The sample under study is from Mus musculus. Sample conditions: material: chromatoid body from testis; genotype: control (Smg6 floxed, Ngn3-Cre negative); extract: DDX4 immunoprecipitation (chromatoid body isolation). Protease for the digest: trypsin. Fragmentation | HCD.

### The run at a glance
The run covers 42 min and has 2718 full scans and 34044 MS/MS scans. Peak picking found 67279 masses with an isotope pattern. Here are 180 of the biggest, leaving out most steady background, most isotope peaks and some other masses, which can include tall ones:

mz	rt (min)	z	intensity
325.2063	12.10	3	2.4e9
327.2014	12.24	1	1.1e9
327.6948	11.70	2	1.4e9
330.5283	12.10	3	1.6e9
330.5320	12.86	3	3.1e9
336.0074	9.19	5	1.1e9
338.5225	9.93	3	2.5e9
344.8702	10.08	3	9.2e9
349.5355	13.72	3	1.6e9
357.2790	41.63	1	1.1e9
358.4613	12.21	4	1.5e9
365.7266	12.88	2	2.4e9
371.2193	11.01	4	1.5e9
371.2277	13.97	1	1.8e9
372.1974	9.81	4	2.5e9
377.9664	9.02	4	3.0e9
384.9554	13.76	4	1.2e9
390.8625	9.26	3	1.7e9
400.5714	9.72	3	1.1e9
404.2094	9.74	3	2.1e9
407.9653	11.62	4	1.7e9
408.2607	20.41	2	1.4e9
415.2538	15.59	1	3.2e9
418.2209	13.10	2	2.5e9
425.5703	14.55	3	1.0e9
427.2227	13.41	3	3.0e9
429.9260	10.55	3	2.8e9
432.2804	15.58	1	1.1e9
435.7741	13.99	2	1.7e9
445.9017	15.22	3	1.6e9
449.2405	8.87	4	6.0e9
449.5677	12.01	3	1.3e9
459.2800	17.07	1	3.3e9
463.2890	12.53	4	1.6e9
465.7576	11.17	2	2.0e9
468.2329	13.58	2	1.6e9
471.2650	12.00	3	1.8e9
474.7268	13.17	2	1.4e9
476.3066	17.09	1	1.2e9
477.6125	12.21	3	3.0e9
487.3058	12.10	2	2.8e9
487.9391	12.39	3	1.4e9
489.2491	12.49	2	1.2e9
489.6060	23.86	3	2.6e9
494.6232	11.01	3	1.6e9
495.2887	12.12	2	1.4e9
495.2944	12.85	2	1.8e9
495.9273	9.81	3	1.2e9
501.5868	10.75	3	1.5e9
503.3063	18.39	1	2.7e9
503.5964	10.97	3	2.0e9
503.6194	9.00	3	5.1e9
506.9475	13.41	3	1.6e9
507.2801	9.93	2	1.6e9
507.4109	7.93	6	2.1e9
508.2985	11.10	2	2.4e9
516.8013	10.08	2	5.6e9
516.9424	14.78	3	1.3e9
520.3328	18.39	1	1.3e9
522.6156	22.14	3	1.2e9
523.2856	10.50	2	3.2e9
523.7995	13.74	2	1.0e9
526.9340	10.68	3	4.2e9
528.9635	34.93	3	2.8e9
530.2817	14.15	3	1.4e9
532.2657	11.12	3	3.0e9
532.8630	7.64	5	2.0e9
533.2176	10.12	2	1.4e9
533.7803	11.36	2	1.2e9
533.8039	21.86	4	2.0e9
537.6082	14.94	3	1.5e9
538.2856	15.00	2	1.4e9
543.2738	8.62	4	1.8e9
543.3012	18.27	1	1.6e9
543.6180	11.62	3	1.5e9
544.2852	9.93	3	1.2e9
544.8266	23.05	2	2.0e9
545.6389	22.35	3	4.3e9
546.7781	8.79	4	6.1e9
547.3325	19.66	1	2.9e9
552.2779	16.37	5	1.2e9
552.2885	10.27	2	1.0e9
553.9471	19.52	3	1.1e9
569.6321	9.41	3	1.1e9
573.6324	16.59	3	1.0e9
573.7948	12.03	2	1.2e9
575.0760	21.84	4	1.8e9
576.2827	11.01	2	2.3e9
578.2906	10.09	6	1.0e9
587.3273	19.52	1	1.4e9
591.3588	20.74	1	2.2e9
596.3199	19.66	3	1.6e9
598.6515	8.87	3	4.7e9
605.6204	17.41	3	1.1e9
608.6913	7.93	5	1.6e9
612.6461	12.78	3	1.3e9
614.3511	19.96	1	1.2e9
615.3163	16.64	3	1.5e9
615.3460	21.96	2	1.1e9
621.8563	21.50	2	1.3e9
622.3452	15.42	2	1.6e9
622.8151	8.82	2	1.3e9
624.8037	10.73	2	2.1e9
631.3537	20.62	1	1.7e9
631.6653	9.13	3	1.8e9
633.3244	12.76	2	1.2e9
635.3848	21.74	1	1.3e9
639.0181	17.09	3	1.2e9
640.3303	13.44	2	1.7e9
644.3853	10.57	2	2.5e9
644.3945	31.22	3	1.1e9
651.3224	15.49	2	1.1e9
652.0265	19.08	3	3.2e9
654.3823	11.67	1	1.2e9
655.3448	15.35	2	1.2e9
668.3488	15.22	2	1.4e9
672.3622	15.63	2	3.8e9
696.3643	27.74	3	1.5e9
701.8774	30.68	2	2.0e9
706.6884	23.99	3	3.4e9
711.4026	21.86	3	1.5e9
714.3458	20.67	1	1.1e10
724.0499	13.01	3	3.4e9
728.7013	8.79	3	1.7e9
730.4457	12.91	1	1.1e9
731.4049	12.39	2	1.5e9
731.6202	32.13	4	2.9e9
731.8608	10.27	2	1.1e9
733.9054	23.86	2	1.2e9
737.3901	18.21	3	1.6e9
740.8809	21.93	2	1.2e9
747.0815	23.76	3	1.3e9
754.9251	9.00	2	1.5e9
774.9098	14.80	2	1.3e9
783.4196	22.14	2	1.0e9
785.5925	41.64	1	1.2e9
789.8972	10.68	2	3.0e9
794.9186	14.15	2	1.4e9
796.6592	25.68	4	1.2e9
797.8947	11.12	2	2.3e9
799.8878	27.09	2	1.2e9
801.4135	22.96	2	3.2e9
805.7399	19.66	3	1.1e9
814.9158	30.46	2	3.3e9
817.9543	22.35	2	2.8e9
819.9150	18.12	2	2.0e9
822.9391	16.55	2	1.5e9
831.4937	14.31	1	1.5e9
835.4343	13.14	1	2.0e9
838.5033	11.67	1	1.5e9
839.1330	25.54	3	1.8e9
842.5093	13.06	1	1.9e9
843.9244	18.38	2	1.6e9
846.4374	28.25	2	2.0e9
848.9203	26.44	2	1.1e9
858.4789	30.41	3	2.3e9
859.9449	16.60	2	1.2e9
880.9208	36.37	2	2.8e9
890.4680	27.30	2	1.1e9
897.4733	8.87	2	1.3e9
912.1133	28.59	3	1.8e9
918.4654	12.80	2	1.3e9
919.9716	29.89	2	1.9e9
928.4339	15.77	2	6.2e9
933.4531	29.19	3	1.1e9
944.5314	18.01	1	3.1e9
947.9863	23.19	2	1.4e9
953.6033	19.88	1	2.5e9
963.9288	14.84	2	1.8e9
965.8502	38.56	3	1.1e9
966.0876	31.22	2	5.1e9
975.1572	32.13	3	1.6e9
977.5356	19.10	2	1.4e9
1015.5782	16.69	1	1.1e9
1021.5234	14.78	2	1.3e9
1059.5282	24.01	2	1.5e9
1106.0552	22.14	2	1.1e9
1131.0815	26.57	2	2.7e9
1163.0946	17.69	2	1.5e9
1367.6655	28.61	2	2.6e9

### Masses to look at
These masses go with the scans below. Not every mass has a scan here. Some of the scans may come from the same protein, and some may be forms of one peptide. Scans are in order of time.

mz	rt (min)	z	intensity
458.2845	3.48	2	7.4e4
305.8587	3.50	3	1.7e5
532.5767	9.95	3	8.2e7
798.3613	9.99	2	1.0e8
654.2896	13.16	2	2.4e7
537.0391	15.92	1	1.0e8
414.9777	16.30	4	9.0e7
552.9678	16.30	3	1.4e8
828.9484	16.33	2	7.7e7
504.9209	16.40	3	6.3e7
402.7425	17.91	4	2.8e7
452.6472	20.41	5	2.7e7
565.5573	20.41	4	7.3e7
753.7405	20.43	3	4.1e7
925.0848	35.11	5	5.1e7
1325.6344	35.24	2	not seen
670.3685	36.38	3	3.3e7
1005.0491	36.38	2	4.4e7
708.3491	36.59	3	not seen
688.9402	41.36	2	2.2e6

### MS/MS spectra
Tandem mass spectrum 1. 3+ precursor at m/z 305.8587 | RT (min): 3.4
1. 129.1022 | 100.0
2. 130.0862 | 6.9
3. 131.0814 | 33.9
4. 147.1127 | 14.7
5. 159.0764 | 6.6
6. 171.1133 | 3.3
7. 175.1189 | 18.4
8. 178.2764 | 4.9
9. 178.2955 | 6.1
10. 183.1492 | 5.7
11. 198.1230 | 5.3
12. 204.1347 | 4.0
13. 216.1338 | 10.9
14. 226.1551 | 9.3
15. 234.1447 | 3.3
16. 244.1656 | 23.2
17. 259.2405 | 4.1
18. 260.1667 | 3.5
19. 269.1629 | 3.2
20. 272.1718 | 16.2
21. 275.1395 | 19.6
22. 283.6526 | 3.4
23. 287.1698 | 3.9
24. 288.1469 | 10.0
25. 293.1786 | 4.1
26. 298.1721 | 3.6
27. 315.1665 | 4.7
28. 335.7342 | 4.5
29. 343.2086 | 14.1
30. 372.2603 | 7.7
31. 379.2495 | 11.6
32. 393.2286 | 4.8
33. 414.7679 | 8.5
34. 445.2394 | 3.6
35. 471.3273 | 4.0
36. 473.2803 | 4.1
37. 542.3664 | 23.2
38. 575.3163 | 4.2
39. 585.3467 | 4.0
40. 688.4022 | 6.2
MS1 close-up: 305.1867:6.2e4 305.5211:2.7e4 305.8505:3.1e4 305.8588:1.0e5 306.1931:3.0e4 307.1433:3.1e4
Best hit: SASKAVKPK
Match probability: 99%
Other contenders: none found
Assigned peaks: 147.1127 = y(1) +K; 244.1656 = y(2) +P; 372.2603 = y(3) +K; 471.3273 = y(4) +V; 542.3664 = y(5) +A; 335.7342 = y(6)(2+) +K; 379.2495 = y(7)(2+) +S; 414.7679 = y(8)(2+) +A; 159.0764 = b(2) +SA; 445.2394 = b(5) +SKA; 129.1022 = y(1)-H2O; 130.0862 = y(1)-NH3; 226.1551 = y(2)-H2O; 131.0814 = a(2); 269.1629 = internal ASK-H2O; 287.1698 = internal ASK

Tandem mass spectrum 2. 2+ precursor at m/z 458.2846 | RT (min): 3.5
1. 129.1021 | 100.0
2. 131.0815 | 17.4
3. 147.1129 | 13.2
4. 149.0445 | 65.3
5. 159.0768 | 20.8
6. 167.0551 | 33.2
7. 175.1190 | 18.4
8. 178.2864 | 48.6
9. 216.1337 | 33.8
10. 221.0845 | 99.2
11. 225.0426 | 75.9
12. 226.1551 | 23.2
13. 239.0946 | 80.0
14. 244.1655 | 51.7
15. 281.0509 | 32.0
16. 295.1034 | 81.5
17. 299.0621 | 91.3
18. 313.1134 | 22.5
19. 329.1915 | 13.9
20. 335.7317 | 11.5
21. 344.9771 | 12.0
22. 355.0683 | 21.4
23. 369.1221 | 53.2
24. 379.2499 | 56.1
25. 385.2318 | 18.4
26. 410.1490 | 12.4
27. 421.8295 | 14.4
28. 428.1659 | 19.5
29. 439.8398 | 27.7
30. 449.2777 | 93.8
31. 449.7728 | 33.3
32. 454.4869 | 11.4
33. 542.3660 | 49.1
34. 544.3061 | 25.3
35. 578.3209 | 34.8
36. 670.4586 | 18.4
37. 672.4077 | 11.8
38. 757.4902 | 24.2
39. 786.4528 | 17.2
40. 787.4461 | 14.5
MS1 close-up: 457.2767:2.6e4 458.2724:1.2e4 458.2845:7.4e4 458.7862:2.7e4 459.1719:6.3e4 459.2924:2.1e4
The same neutral mass as scan 1, in a different charge state and at about the same time. Recurring here: scan 1's b(2), y(1), y(2), y(5), y(6)(2+) and y(7)(2+).
Best hit: SASKAVKPK
Match probability: 99%
Other contenders: none found
Assigned peaks: 147.1129 = y(1) +K; 244.1655 = y(2) +P; 542.3660 = y(5) +AVK; 670.4586 = y(6) +K; 335.7317 = y(6)(2+); 757.4902 = y(7) +S; 379.2499 = y(7)(2+); 159.0768 = b(2) +SA; 544.3061 = b(6); 672.4077 = b(7) +K; 385.2318 = b(8)(2+) +P; 129.1021 = y(1)-H2O; 226.1551 = y(2)-H2O; 131.0815 = a(2); 449.2777 = prec-H2O(2+); 449.7728 = prec-NH3(2+)

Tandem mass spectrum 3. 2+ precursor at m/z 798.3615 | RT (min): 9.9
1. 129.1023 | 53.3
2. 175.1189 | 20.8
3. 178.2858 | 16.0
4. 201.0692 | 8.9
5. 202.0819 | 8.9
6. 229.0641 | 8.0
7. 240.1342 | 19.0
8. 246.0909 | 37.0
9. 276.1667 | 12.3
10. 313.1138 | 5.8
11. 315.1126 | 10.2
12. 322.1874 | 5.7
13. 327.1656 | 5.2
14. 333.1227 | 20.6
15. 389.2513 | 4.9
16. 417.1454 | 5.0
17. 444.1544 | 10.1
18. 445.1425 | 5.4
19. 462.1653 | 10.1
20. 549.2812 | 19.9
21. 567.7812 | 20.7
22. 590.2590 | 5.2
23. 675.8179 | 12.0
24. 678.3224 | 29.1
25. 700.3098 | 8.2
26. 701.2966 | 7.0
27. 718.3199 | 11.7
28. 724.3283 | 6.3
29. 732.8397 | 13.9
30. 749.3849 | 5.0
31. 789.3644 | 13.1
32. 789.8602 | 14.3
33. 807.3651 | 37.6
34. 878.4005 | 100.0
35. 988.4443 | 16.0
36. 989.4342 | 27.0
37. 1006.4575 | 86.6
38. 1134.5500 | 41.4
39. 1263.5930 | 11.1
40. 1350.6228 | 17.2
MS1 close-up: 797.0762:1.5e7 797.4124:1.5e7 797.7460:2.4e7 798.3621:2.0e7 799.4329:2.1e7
Best hit: MNSEKQAEEC(cam)ITR
Match probability: 99%
Other contenders: none found
Assigned peaks: 175.1189 = y(1) +R; 276.1667 = y(2) +T; 389.2513 = y(3) +I; 549.2812 = y(4) +C(cam); 678.3224 = y(5) +E; 807.3651 = y(6) +E; 878.4005 = y(7) +A; 1006.4575 = y(8) +Q; 1134.5500 = y(9) +K; 567.7812 = y(9)(2+); 1263.5930 = y(10) +E; 1350.6228 = y(11) +S; 675.8179 = y(11)(2+); 732.8397 = y(12)(2+) +N; 246.0909 = b(2) +MN; 333.1227 = b(3) +S; 462.1653 = b(4) +E; 590.2590 = b(5) +K; 718.3199 = b(6) +Q; 988.4443 = y(8)-H2O; 989.4342 = y(8)-NH3; 724.3283 = y(12)-NH3(2+); 229.0641 = b(2)-NH3; 315.1126 = b(3)-H2O; 444.1544 = b(4)-H2O; 445.1425 = b(4)-NH3; 700.3098 = b(6)-H2O; 701.2966 = b(6)-NH3; 202.0819 = internal NS

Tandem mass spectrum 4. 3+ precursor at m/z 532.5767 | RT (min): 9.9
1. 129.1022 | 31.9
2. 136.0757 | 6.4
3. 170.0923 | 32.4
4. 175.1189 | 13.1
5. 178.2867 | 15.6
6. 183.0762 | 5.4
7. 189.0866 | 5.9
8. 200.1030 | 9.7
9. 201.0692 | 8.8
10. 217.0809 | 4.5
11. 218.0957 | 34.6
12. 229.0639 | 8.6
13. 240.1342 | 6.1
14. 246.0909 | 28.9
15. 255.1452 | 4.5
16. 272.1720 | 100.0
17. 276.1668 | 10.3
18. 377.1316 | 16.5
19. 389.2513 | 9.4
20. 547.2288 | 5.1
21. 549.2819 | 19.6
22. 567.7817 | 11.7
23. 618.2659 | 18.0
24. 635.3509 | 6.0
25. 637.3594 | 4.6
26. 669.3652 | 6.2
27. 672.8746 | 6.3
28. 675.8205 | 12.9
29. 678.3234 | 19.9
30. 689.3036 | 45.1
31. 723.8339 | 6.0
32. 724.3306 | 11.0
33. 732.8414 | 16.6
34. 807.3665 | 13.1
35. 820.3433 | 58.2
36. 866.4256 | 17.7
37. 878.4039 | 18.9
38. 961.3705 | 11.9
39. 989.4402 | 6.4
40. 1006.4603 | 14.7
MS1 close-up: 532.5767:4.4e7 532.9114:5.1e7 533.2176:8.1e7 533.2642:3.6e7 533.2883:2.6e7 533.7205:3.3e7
Same neutral mass as scan 3, at another charge and at about the same time. Recurring here: scan 3's y(4), y(5), y(6), y(7), y(8), y(9)(2+), y(11)(2+) and y(12)(2+).
Best hit: MNSEKQAEEC(cam)ITR
Match probability: 99%
Other contenders: none found
Assigned peaks: 175.1189 = y(1) +R; 276.1668 = y(2) +T; 389.2513 = y(3) +I; 549.2819 = y(4) +C(cam); 678.3234 = y(5) +E; 807.3665 = y(6) +E; 878.4039 = y(7) +A; 1006.4603 = y(8) +Q; 567.7817 = y(9)(2+) +K; 675.8205 = y(11)(2+) +SE; 732.8414 = y(12)(2+) +N; 246.0909 = b(2) +MN; 989.4402 = y(8)-NH3; 723.8339 = y(12)-H2O(2+); 724.3306 = y(12)-NH3(2+); 229.0639 = b(2)-NH3; 218.0957 = a(2)
Looks chimeric with: NMMAAC(cam)DPR, 2+, precursor 533.22. Ions: 272.1720 = y(2); 377.1316 = b(3); 547.2288 = y(4); 618.2659 = y(5); 689.3036 = y(6); 820.3433 = y(7)

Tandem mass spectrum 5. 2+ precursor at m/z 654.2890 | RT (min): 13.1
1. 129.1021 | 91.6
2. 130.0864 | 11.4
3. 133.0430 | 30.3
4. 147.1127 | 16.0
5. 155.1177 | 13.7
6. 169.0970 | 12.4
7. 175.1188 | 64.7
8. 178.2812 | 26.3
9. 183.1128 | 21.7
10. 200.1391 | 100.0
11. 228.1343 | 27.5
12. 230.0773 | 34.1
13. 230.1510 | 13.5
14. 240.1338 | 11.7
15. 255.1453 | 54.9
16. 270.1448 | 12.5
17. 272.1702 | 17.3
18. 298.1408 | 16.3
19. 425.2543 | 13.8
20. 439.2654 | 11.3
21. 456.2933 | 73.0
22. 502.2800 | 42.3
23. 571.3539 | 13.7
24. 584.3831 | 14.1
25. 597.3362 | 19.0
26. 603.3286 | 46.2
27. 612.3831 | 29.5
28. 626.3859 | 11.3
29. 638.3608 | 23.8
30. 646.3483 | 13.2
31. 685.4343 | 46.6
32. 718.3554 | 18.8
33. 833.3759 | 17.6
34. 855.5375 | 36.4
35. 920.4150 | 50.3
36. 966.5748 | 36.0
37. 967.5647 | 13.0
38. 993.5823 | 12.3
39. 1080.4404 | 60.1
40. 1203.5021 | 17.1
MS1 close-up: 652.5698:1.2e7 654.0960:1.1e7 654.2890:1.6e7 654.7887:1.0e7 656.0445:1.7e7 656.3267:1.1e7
Best hit: NLC(cam)SDDTPMVR
Match probability: 99%
Other contenders: none found
Assigned peaks: 175.1188 = y(1) +R; 502.2800 = y(4) +PMV; 603.3286 = y(5) +T; 718.3554 = y(6) +D; 833.3759 = y(7) +D; 920.4150 = y(8) +S; 1080.4404 = y(9) +C(cam); 228.1343 = b(2) +NL; 200.1391 = a(2); 133.0430 = imm C(cam)

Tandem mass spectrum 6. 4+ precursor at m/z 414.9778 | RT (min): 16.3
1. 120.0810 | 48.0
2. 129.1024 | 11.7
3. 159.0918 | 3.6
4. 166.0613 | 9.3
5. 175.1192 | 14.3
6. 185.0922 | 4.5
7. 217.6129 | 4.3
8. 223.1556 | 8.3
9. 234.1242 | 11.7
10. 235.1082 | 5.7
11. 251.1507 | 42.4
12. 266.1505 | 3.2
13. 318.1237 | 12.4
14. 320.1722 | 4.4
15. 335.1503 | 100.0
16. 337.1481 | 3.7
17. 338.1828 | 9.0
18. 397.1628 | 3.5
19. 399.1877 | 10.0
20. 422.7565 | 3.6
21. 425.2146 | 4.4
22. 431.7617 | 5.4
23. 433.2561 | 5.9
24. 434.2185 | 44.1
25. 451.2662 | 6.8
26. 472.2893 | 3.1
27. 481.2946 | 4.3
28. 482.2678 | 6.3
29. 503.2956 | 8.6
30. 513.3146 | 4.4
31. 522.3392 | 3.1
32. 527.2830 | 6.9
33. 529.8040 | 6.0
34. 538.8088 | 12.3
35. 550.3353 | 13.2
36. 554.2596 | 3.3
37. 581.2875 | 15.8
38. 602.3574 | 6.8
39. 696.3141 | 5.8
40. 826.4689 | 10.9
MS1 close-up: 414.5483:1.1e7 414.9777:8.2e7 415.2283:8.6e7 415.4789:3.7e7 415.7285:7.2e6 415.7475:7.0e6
Best hit: LHSLVKPSVDFVC(cam)R
Match probability: 99%
Other contenders: none found
Assigned peaks: 175.1192 = y(1) +R; 335.1503 = y(2) +C(cam); 434.2185 = y(3) +V; 217.6129 = y(3)(2+); 581.2875 = y(4) +F; 696.3141 = y(5) +D; 251.1507 = b(2) +LH; 338.1828 = b(3) +S; 451.2662 = b(4) +L; 550.3353 = b(5) +V; 431.7617 = b(8)(2+) +KPS; 481.2946 = b(9)(2+) +V; 538.8088 = b(10)(2+) +D; 318.1237 = y(2)-NH3; 320.1722 = b(3)-H2O; 433.2561 = b(4)-H2O; 422.7565 = b(8)-H2O(2+); 472.2893 = b(9)-H2O(2+); 529.8040 = b(10)-H2O(2+); 223.1556 = a(2); 522.3392 = a(5); 185.0922 = internal PS; 399.1877 = internal PSVD; 120.0810 = imm F

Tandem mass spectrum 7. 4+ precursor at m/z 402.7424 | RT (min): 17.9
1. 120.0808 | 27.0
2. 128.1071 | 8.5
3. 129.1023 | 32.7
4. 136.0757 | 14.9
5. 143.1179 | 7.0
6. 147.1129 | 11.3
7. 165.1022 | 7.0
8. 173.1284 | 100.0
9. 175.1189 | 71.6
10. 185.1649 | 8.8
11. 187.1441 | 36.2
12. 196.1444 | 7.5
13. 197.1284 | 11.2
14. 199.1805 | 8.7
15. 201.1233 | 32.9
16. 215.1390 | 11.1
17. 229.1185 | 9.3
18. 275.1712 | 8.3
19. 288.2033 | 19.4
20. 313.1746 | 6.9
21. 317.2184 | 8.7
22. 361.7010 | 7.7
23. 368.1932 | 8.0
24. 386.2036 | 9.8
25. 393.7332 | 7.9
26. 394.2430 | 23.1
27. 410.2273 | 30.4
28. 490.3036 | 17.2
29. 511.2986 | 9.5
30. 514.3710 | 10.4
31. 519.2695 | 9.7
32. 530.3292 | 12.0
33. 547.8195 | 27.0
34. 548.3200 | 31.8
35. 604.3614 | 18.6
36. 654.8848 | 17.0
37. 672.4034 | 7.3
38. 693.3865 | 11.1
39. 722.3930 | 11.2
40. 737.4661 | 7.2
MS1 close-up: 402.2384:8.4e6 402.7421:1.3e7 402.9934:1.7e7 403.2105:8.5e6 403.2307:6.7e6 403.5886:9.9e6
Best hit: SLVTLDGGKLIHVQK
Match probability: 99%
Other contenders: none found
Assigned peaks: 147.1129 = y(1) +K; 275.1712 = y(2) +Q; 511.2986 = y(4) +HV; 737.4661 = y(6) +LI; 490.3036 = y(9)(2+) +GGK; 547.8195 = y(10)(2+) +D; 604.3614 = y(11)(2+) +L; 654.8848 = y(12)(2+) +T; 201.1233 = b(2) +SL; 129.1023 = y(1)-H2O; 173.1284 = a(2); 548.3200 = y(10)(2+) iso1

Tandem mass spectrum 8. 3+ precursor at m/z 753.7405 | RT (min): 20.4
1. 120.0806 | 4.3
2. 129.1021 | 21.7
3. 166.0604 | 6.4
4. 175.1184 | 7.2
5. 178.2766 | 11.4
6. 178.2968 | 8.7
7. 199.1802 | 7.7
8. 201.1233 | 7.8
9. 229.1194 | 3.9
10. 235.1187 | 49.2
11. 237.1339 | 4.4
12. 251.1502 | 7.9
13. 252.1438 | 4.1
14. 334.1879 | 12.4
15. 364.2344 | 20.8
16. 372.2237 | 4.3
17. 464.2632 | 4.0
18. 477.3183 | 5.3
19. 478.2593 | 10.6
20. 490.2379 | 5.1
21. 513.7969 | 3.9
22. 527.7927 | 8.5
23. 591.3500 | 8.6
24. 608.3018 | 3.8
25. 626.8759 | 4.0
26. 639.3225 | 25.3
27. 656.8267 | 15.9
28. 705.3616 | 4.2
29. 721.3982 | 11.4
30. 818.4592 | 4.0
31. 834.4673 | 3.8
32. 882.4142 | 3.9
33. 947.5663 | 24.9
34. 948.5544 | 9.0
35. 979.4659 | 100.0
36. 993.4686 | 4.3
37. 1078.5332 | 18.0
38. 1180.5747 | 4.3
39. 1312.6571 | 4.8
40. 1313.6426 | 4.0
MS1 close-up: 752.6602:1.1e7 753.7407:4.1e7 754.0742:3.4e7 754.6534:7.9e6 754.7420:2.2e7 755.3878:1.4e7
Best hit: LIHLNKIDPHVPNEMLYGR
Match probability: 99%
Other contenders: none found
Assigned peaks: 175.1184 = y(1) +R; 639.3225 = y(5); 882.4142 = y(7) +NE; 979.4659 = y(8) +P; 490.2379 = y(8)(2+); 1078.5332 = y(9) +V; 608.3018 = y(10)(2+) +H; 1312.6571 = y(11) +P; 656.8267 = y(11)(2+); 364.2344 = b(3) +LIH; 477.3183 = b(4) +L; 947.5663 = b(8); 199.1802 = a(2); 201.1233 = internal ID-CO; 229.1194 = internal ID; 235.1187 = internal PH; 237.1339 = internal HV; 251.1502 = internal IH; 334.1879 = internal PHV

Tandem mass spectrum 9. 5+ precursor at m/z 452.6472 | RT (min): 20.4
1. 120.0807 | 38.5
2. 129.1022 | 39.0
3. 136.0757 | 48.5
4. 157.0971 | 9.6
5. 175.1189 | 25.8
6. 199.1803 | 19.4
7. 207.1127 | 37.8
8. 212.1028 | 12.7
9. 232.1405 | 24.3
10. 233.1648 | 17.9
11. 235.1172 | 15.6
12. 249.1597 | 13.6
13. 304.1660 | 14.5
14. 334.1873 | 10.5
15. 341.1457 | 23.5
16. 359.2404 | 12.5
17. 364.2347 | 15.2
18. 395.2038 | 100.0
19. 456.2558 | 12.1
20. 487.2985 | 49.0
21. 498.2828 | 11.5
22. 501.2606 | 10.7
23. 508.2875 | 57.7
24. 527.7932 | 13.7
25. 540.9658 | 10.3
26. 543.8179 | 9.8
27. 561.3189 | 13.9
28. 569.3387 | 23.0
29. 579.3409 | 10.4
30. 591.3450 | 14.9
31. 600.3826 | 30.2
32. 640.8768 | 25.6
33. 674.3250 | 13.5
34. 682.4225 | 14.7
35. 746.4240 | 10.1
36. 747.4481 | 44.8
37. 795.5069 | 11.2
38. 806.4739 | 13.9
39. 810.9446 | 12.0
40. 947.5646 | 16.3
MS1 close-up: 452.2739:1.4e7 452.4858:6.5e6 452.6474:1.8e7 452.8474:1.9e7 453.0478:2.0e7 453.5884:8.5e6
The same neutral mass as scan 8, in a different charge state and at about the same time. Recurring here: that scan's b(3), b(8) and y(1).
Best hit: LIHLNKIDPHVPNEMLYGR
Match probability: 99%
Other contenders: none found
Assigned peaks: 175.1189 = y(1) +R; 232.1405 = y(2) +G; 395.2038 = y(3) +Y; 508.2875 = y(4) +L; 364.2347 = b(3) +LIH; 947.5646 = b(8); 591.3450 = b(10)(2+) +PH; 640.8768 = b(11)(2+) +V; 746.4240 = b(13)(2+) +PN; 810.9446 = b(14)(2+) +E; 540.9658 = b(14)(3+); 199.1803 = a(2); 212.1028 = internal PN; 235.1172 = internal PH; 334.1873 = internal PHV; 341.1457 = internal PNE; 674.3250 = internal PHVPNE; 136.0757 = imm Y

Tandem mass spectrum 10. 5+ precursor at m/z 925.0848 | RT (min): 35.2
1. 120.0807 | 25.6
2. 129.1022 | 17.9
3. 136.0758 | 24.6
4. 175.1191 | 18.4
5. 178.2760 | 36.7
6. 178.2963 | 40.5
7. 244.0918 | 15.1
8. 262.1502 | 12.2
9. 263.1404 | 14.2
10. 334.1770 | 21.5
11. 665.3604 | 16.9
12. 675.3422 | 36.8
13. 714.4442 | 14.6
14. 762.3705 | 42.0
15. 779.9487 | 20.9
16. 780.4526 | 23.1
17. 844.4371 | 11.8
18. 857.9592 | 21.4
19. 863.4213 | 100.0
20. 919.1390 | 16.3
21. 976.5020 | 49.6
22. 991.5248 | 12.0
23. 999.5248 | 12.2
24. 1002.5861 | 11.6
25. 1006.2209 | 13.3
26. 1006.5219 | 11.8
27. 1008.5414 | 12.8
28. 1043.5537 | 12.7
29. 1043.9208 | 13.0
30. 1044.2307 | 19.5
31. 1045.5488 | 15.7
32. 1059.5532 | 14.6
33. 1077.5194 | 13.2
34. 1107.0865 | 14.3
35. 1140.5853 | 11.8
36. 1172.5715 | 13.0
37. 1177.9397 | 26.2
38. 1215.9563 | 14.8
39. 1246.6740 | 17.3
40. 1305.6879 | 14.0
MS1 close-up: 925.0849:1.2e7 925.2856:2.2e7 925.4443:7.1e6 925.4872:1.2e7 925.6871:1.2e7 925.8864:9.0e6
Best hit: IGYIFALLFVNKNFGEEKIPQSHIQQIC(cam)ENILTSGENLSR via the M+1 peak
Match probability: 85%
Other contenders: none found
Assigned peaks: 175.1191 = y(1) +R; 262.1502 = y(2) +S; 675.3422 = y(6); 762.3705 = y(7) +S; 863.4213 = y(8) +T; 976.5020 = y(9) +L; 334.1770 = b(3) +IGY; 665.3604 = b(6) +IFA; 1043.5537 = b(27)(3+); 1177.9397 = b(30)(3+) +C(cam)EN; 1246.6740 = b(22)-NH3(2+); 244.0918 = internal EN; 120.0807 = imm F; 136.0758 = imm Y

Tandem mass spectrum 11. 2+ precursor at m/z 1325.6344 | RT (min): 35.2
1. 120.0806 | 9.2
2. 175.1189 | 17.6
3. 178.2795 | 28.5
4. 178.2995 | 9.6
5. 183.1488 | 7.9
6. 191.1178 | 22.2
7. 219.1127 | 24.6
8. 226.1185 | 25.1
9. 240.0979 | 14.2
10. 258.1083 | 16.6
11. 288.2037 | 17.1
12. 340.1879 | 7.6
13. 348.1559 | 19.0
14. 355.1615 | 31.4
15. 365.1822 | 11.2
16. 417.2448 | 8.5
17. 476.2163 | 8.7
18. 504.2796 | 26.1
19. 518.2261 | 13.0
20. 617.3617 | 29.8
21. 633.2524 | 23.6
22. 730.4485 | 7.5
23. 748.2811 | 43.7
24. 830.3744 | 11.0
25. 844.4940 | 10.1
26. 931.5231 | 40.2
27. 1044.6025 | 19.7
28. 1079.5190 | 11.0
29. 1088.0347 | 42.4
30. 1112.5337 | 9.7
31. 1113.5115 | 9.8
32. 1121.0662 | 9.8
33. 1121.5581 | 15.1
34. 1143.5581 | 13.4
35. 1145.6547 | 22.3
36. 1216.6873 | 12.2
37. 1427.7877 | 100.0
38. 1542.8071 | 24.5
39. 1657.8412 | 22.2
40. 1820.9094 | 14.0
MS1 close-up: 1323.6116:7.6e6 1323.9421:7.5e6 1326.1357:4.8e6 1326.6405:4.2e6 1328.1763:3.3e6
Best hit: AFEQPQEYDDPNATISNILSELR
Match probability: 99%
Other contenders: none found
Assigned peaks: 175.1189 = y(1) +R; 288.2037 = y(2) +L; 417.2448 = y(3) +E; 504.2796 = y(4) +S; 617.3617 = y(5) +L; 730.4485 = y(6) +I; 844.4940 = y(7) +N; 931.5231 = y(8) +S; 1044.6025 = y(9) +I; 1145.6547 = y(10) +T; 1216.6873 = y(11) +A; 1427.7877 = y(13) +PN; 1542.8071 = y(14) +D; 1657.8412 = y(15) +D; 1820.9094 = y(16) +Y; 1088.0347 = y(19)(2+) +PQE; 219.1127 = b(2) +AF; 348.1559 = b(3) +E; 476.2163 = b(4) +Q; 830.3744 = b(7) +PQE; 1079.5190 = y(19)-NH3(2+); 1143.5581 = y(20)-NH3(2+); 191.1178 = a(2); 226.1185 = internal QP; 240.0979 = internal EQ-H2O; 258.1083 = internal EQ; 355.1615 = internal EQP; 518.2261 = internal PQEY; 633.2524 = internal PQEYD; 748.2811 = internal PQEYDD; 120.0806 = imm F

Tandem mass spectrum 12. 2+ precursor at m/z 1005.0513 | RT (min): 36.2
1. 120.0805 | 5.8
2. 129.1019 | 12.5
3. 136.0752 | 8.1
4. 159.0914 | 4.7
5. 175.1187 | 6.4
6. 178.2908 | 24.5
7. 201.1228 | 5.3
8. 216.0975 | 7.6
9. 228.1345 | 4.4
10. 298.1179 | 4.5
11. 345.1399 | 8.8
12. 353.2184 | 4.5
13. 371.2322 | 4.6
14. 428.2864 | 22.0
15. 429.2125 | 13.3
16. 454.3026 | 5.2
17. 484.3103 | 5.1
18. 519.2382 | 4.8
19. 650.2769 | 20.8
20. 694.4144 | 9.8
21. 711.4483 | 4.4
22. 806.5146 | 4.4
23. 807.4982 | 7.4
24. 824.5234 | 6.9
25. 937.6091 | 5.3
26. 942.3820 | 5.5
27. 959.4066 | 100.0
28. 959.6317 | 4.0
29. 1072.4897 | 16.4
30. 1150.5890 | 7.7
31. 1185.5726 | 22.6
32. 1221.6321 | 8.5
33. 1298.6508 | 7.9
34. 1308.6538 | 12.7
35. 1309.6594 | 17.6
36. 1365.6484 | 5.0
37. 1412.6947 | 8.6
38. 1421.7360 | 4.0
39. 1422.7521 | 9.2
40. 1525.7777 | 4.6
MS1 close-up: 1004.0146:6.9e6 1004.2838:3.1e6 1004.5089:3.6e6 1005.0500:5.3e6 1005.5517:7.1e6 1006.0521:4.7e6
Best hit: LGSILLNILIPPDMPC(cam)SR
Match probability: 99%
Other contenders: none found
Assigned peaks: 175.1187 = y(1) +R; 519.2382 = y(4) +PC(cam)S; 650.2769 = y(5) +M; 959.4066 = y(8) +PPD; 1072.4897 = y(9) +I; 1185.5726 = y(10) +L; 1298.6508 = y(11) +I; 1412.6947 = y(12) +N; 1525.7777 = y(13) +L; 371.2322 = b(4); 484.3103 = b(5) +L; 711.4483 = b(7) +LN; 824.5234 = b(8) +I; 937.6091 = b(9) +L; 942.3820 = y(8)-NH3; 353.2184 = b(4)-H2O; 694.4144 = b(7)-NH3; 806.5146 = b(8)-H2O; 807.4982 = b(8)-NH3; 201.1228 = internal SI; 228.1345 = internal LN; 454.3026 = internal ILLN

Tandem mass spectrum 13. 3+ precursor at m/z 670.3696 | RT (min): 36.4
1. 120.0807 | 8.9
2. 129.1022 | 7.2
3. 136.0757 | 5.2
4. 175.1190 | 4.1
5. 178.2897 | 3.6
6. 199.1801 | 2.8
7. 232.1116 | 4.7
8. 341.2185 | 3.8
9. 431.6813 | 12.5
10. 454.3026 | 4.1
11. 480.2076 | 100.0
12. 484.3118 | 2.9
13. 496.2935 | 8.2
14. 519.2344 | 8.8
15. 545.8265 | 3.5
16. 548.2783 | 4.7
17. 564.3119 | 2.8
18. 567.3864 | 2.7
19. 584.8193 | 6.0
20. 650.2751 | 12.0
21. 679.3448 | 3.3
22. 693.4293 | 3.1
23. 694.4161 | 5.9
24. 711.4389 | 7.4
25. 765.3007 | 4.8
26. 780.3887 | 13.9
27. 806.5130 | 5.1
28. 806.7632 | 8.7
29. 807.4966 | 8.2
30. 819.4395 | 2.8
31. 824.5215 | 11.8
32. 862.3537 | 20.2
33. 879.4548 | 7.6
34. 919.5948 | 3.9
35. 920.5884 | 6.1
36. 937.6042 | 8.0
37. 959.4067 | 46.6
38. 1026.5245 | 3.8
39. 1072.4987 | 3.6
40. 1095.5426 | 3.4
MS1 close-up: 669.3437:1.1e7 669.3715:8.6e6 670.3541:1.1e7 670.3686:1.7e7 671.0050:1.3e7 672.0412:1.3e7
The same neutral mass as scan 12, at another charge and at about the same time. The peaks in common include scan 12's b(7), b(8), b(9), y(1), y(4), y(5), y(8) and y(9).
Best hit: LGSILLNILIPPDMPC(cam)SR
Match probability: 99%
Other contenders: none found
Assigned peaks: 175.1190 = y(1) +R; 519.2344 = y(4) +PC(cam)S; 650.2751 = y(5) +M; 765.3007 = y(6) +D; 862.3537 = y(7) +P; 431.6813 = y(7)(2+); 959.4067 = y(8) +P; 480.2076 = y(8)(2+); 1072.4987 = y(9) +I; 484.3118 = b(5); 711.4389 = b(7) +LN; 824.5215 = b(8) +I; 937.6042 = b(9) +L; 693.4293 = b(7)-H2O; 694.4161 = b(7)-NH3; 806.5130 = b(8)-H2O; 807.4966 = b(8)-NH3; 919.5948 = b(9)-H2O; 920.5884 = b(9)-NH3; 341.2185 = internal LLN; 454.3026 = internal ILLN

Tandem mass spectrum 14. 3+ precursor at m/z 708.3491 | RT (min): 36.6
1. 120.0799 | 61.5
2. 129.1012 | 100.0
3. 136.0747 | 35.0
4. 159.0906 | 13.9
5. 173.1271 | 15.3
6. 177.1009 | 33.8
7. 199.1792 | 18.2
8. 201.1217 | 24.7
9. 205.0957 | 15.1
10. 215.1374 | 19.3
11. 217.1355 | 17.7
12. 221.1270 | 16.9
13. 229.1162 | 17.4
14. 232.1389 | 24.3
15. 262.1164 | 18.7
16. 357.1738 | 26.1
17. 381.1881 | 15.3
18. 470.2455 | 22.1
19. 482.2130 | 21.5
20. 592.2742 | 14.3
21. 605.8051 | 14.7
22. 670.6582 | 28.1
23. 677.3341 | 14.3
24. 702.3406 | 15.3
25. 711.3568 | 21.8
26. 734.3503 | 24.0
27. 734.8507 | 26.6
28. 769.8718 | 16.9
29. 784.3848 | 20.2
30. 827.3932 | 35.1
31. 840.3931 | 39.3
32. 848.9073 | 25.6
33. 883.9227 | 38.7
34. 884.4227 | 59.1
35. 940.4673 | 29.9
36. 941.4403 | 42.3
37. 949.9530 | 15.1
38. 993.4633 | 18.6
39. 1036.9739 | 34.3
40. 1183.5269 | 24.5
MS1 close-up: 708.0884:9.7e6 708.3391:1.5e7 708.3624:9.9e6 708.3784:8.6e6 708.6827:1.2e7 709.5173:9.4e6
Best hit: (ac)-AKDLDELLDEVETKFC(cam)R
Match probability: 99%
Other contenders: none found
Assigned peaks: 482.2130 = y(3) +FC(cam)R; 711.3568 = y(5) +TK; 840.3931 = y(6) +E; 470.2455 = y(7)(2+) +V; 1183.5269 = y(9) +DE; 592.2742 = y(9)(2+); 769.8718 = y(12)(2+) +ELL; 827.3932 = y(13)(2+) +D; 883.9227 = y(14)(2+) +L; 941.4403 = y(15)(2+) +D; 670.6582 = y(16)(3+) +K; 357.1738 = b(3) +(ac)-AKD; 702.3406 = prec-H2O(3+); 120.0799 = imm F; 884.4227 = y(14)(2+) iso1

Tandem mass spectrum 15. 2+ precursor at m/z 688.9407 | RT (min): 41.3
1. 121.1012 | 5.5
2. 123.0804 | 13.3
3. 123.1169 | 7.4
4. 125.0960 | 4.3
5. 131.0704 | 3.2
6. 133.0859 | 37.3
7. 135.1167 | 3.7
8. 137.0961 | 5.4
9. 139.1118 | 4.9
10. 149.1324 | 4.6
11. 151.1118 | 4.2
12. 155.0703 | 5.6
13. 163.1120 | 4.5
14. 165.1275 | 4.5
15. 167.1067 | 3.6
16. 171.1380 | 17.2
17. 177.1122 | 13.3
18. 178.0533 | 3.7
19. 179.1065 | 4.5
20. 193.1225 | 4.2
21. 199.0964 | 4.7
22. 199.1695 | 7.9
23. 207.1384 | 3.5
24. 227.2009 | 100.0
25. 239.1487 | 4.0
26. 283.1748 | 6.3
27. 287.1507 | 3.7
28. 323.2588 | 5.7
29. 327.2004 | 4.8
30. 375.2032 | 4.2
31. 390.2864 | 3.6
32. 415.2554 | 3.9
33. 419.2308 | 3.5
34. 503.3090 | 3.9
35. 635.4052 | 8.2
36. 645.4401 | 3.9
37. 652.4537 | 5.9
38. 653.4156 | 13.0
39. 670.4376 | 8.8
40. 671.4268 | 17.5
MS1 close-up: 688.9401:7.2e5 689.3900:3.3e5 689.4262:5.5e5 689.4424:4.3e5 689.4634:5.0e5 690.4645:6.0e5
Best hit: TPIPLLLRGQLR
Match probability: 35%
Other contenders: none found
Assigned peaks: 635.4052 = b(6)

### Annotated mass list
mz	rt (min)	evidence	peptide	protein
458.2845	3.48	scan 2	SASKAVKPK	H1-2
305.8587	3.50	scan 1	SASKAVKPK	H1-2
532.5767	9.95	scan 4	MNSEKQAEEC(cam)ITR	Lancl1
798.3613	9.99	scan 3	MNSEKQAEEC(cam)ITR	Lancl1
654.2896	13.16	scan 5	NLC(cam)SDDTPMVR	Ppp2r1a
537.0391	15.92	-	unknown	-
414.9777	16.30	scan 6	LHSLVKPSVDFVC(cam)R	Lancl1
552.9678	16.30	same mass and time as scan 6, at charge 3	LHSLVKPSVDFVC(cam)R	Lancl1
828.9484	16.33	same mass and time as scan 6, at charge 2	LHSLVKPSVDFVC(cam)R	Lancl1
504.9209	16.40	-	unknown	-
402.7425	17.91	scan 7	SLVTLDGGKLIHVQK	Fabp3
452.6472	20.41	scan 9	LIHLNKIDPHVPNEMLYGR	Lancl1
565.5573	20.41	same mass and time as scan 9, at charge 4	LIHLNKIDPHVPNEMLYGR	Lancl1
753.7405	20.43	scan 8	LIHLNKIDPHVPNEMLYGR	Lancl1
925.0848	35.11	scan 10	IGYIFALLFVNKNFGEEKIPQSHIQQIC(cam)ENILTSGENLSR via the M+1 peak	Lancl1
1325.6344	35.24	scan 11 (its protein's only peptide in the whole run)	AFEQPQEYDDPNATISNILSELR	Ift57 (rests on one peptide)
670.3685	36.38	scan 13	LGSILLNILIPPDMPC(cam)SR	Nup50l
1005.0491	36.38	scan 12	LGSILLNILIPPDMPC(cam)SR	Nup50l
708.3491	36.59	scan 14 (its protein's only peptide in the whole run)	(ac)-AKDLDELLDEVETKFC(cam)R	Cfap418 (rests on one peptide)
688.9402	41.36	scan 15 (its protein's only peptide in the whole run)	TPIPLLLRGQLR (only a guess)	Srcap, if the peptide is right (rests on one peptide)

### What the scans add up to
- Scans 3, 4, 6, 8, 9 and 10: 4 peptides of Glutathione S-transferase LANCL1 (Lancl1, O89112). These scans cover residues 124-195 and 240-253 of its 399 residues.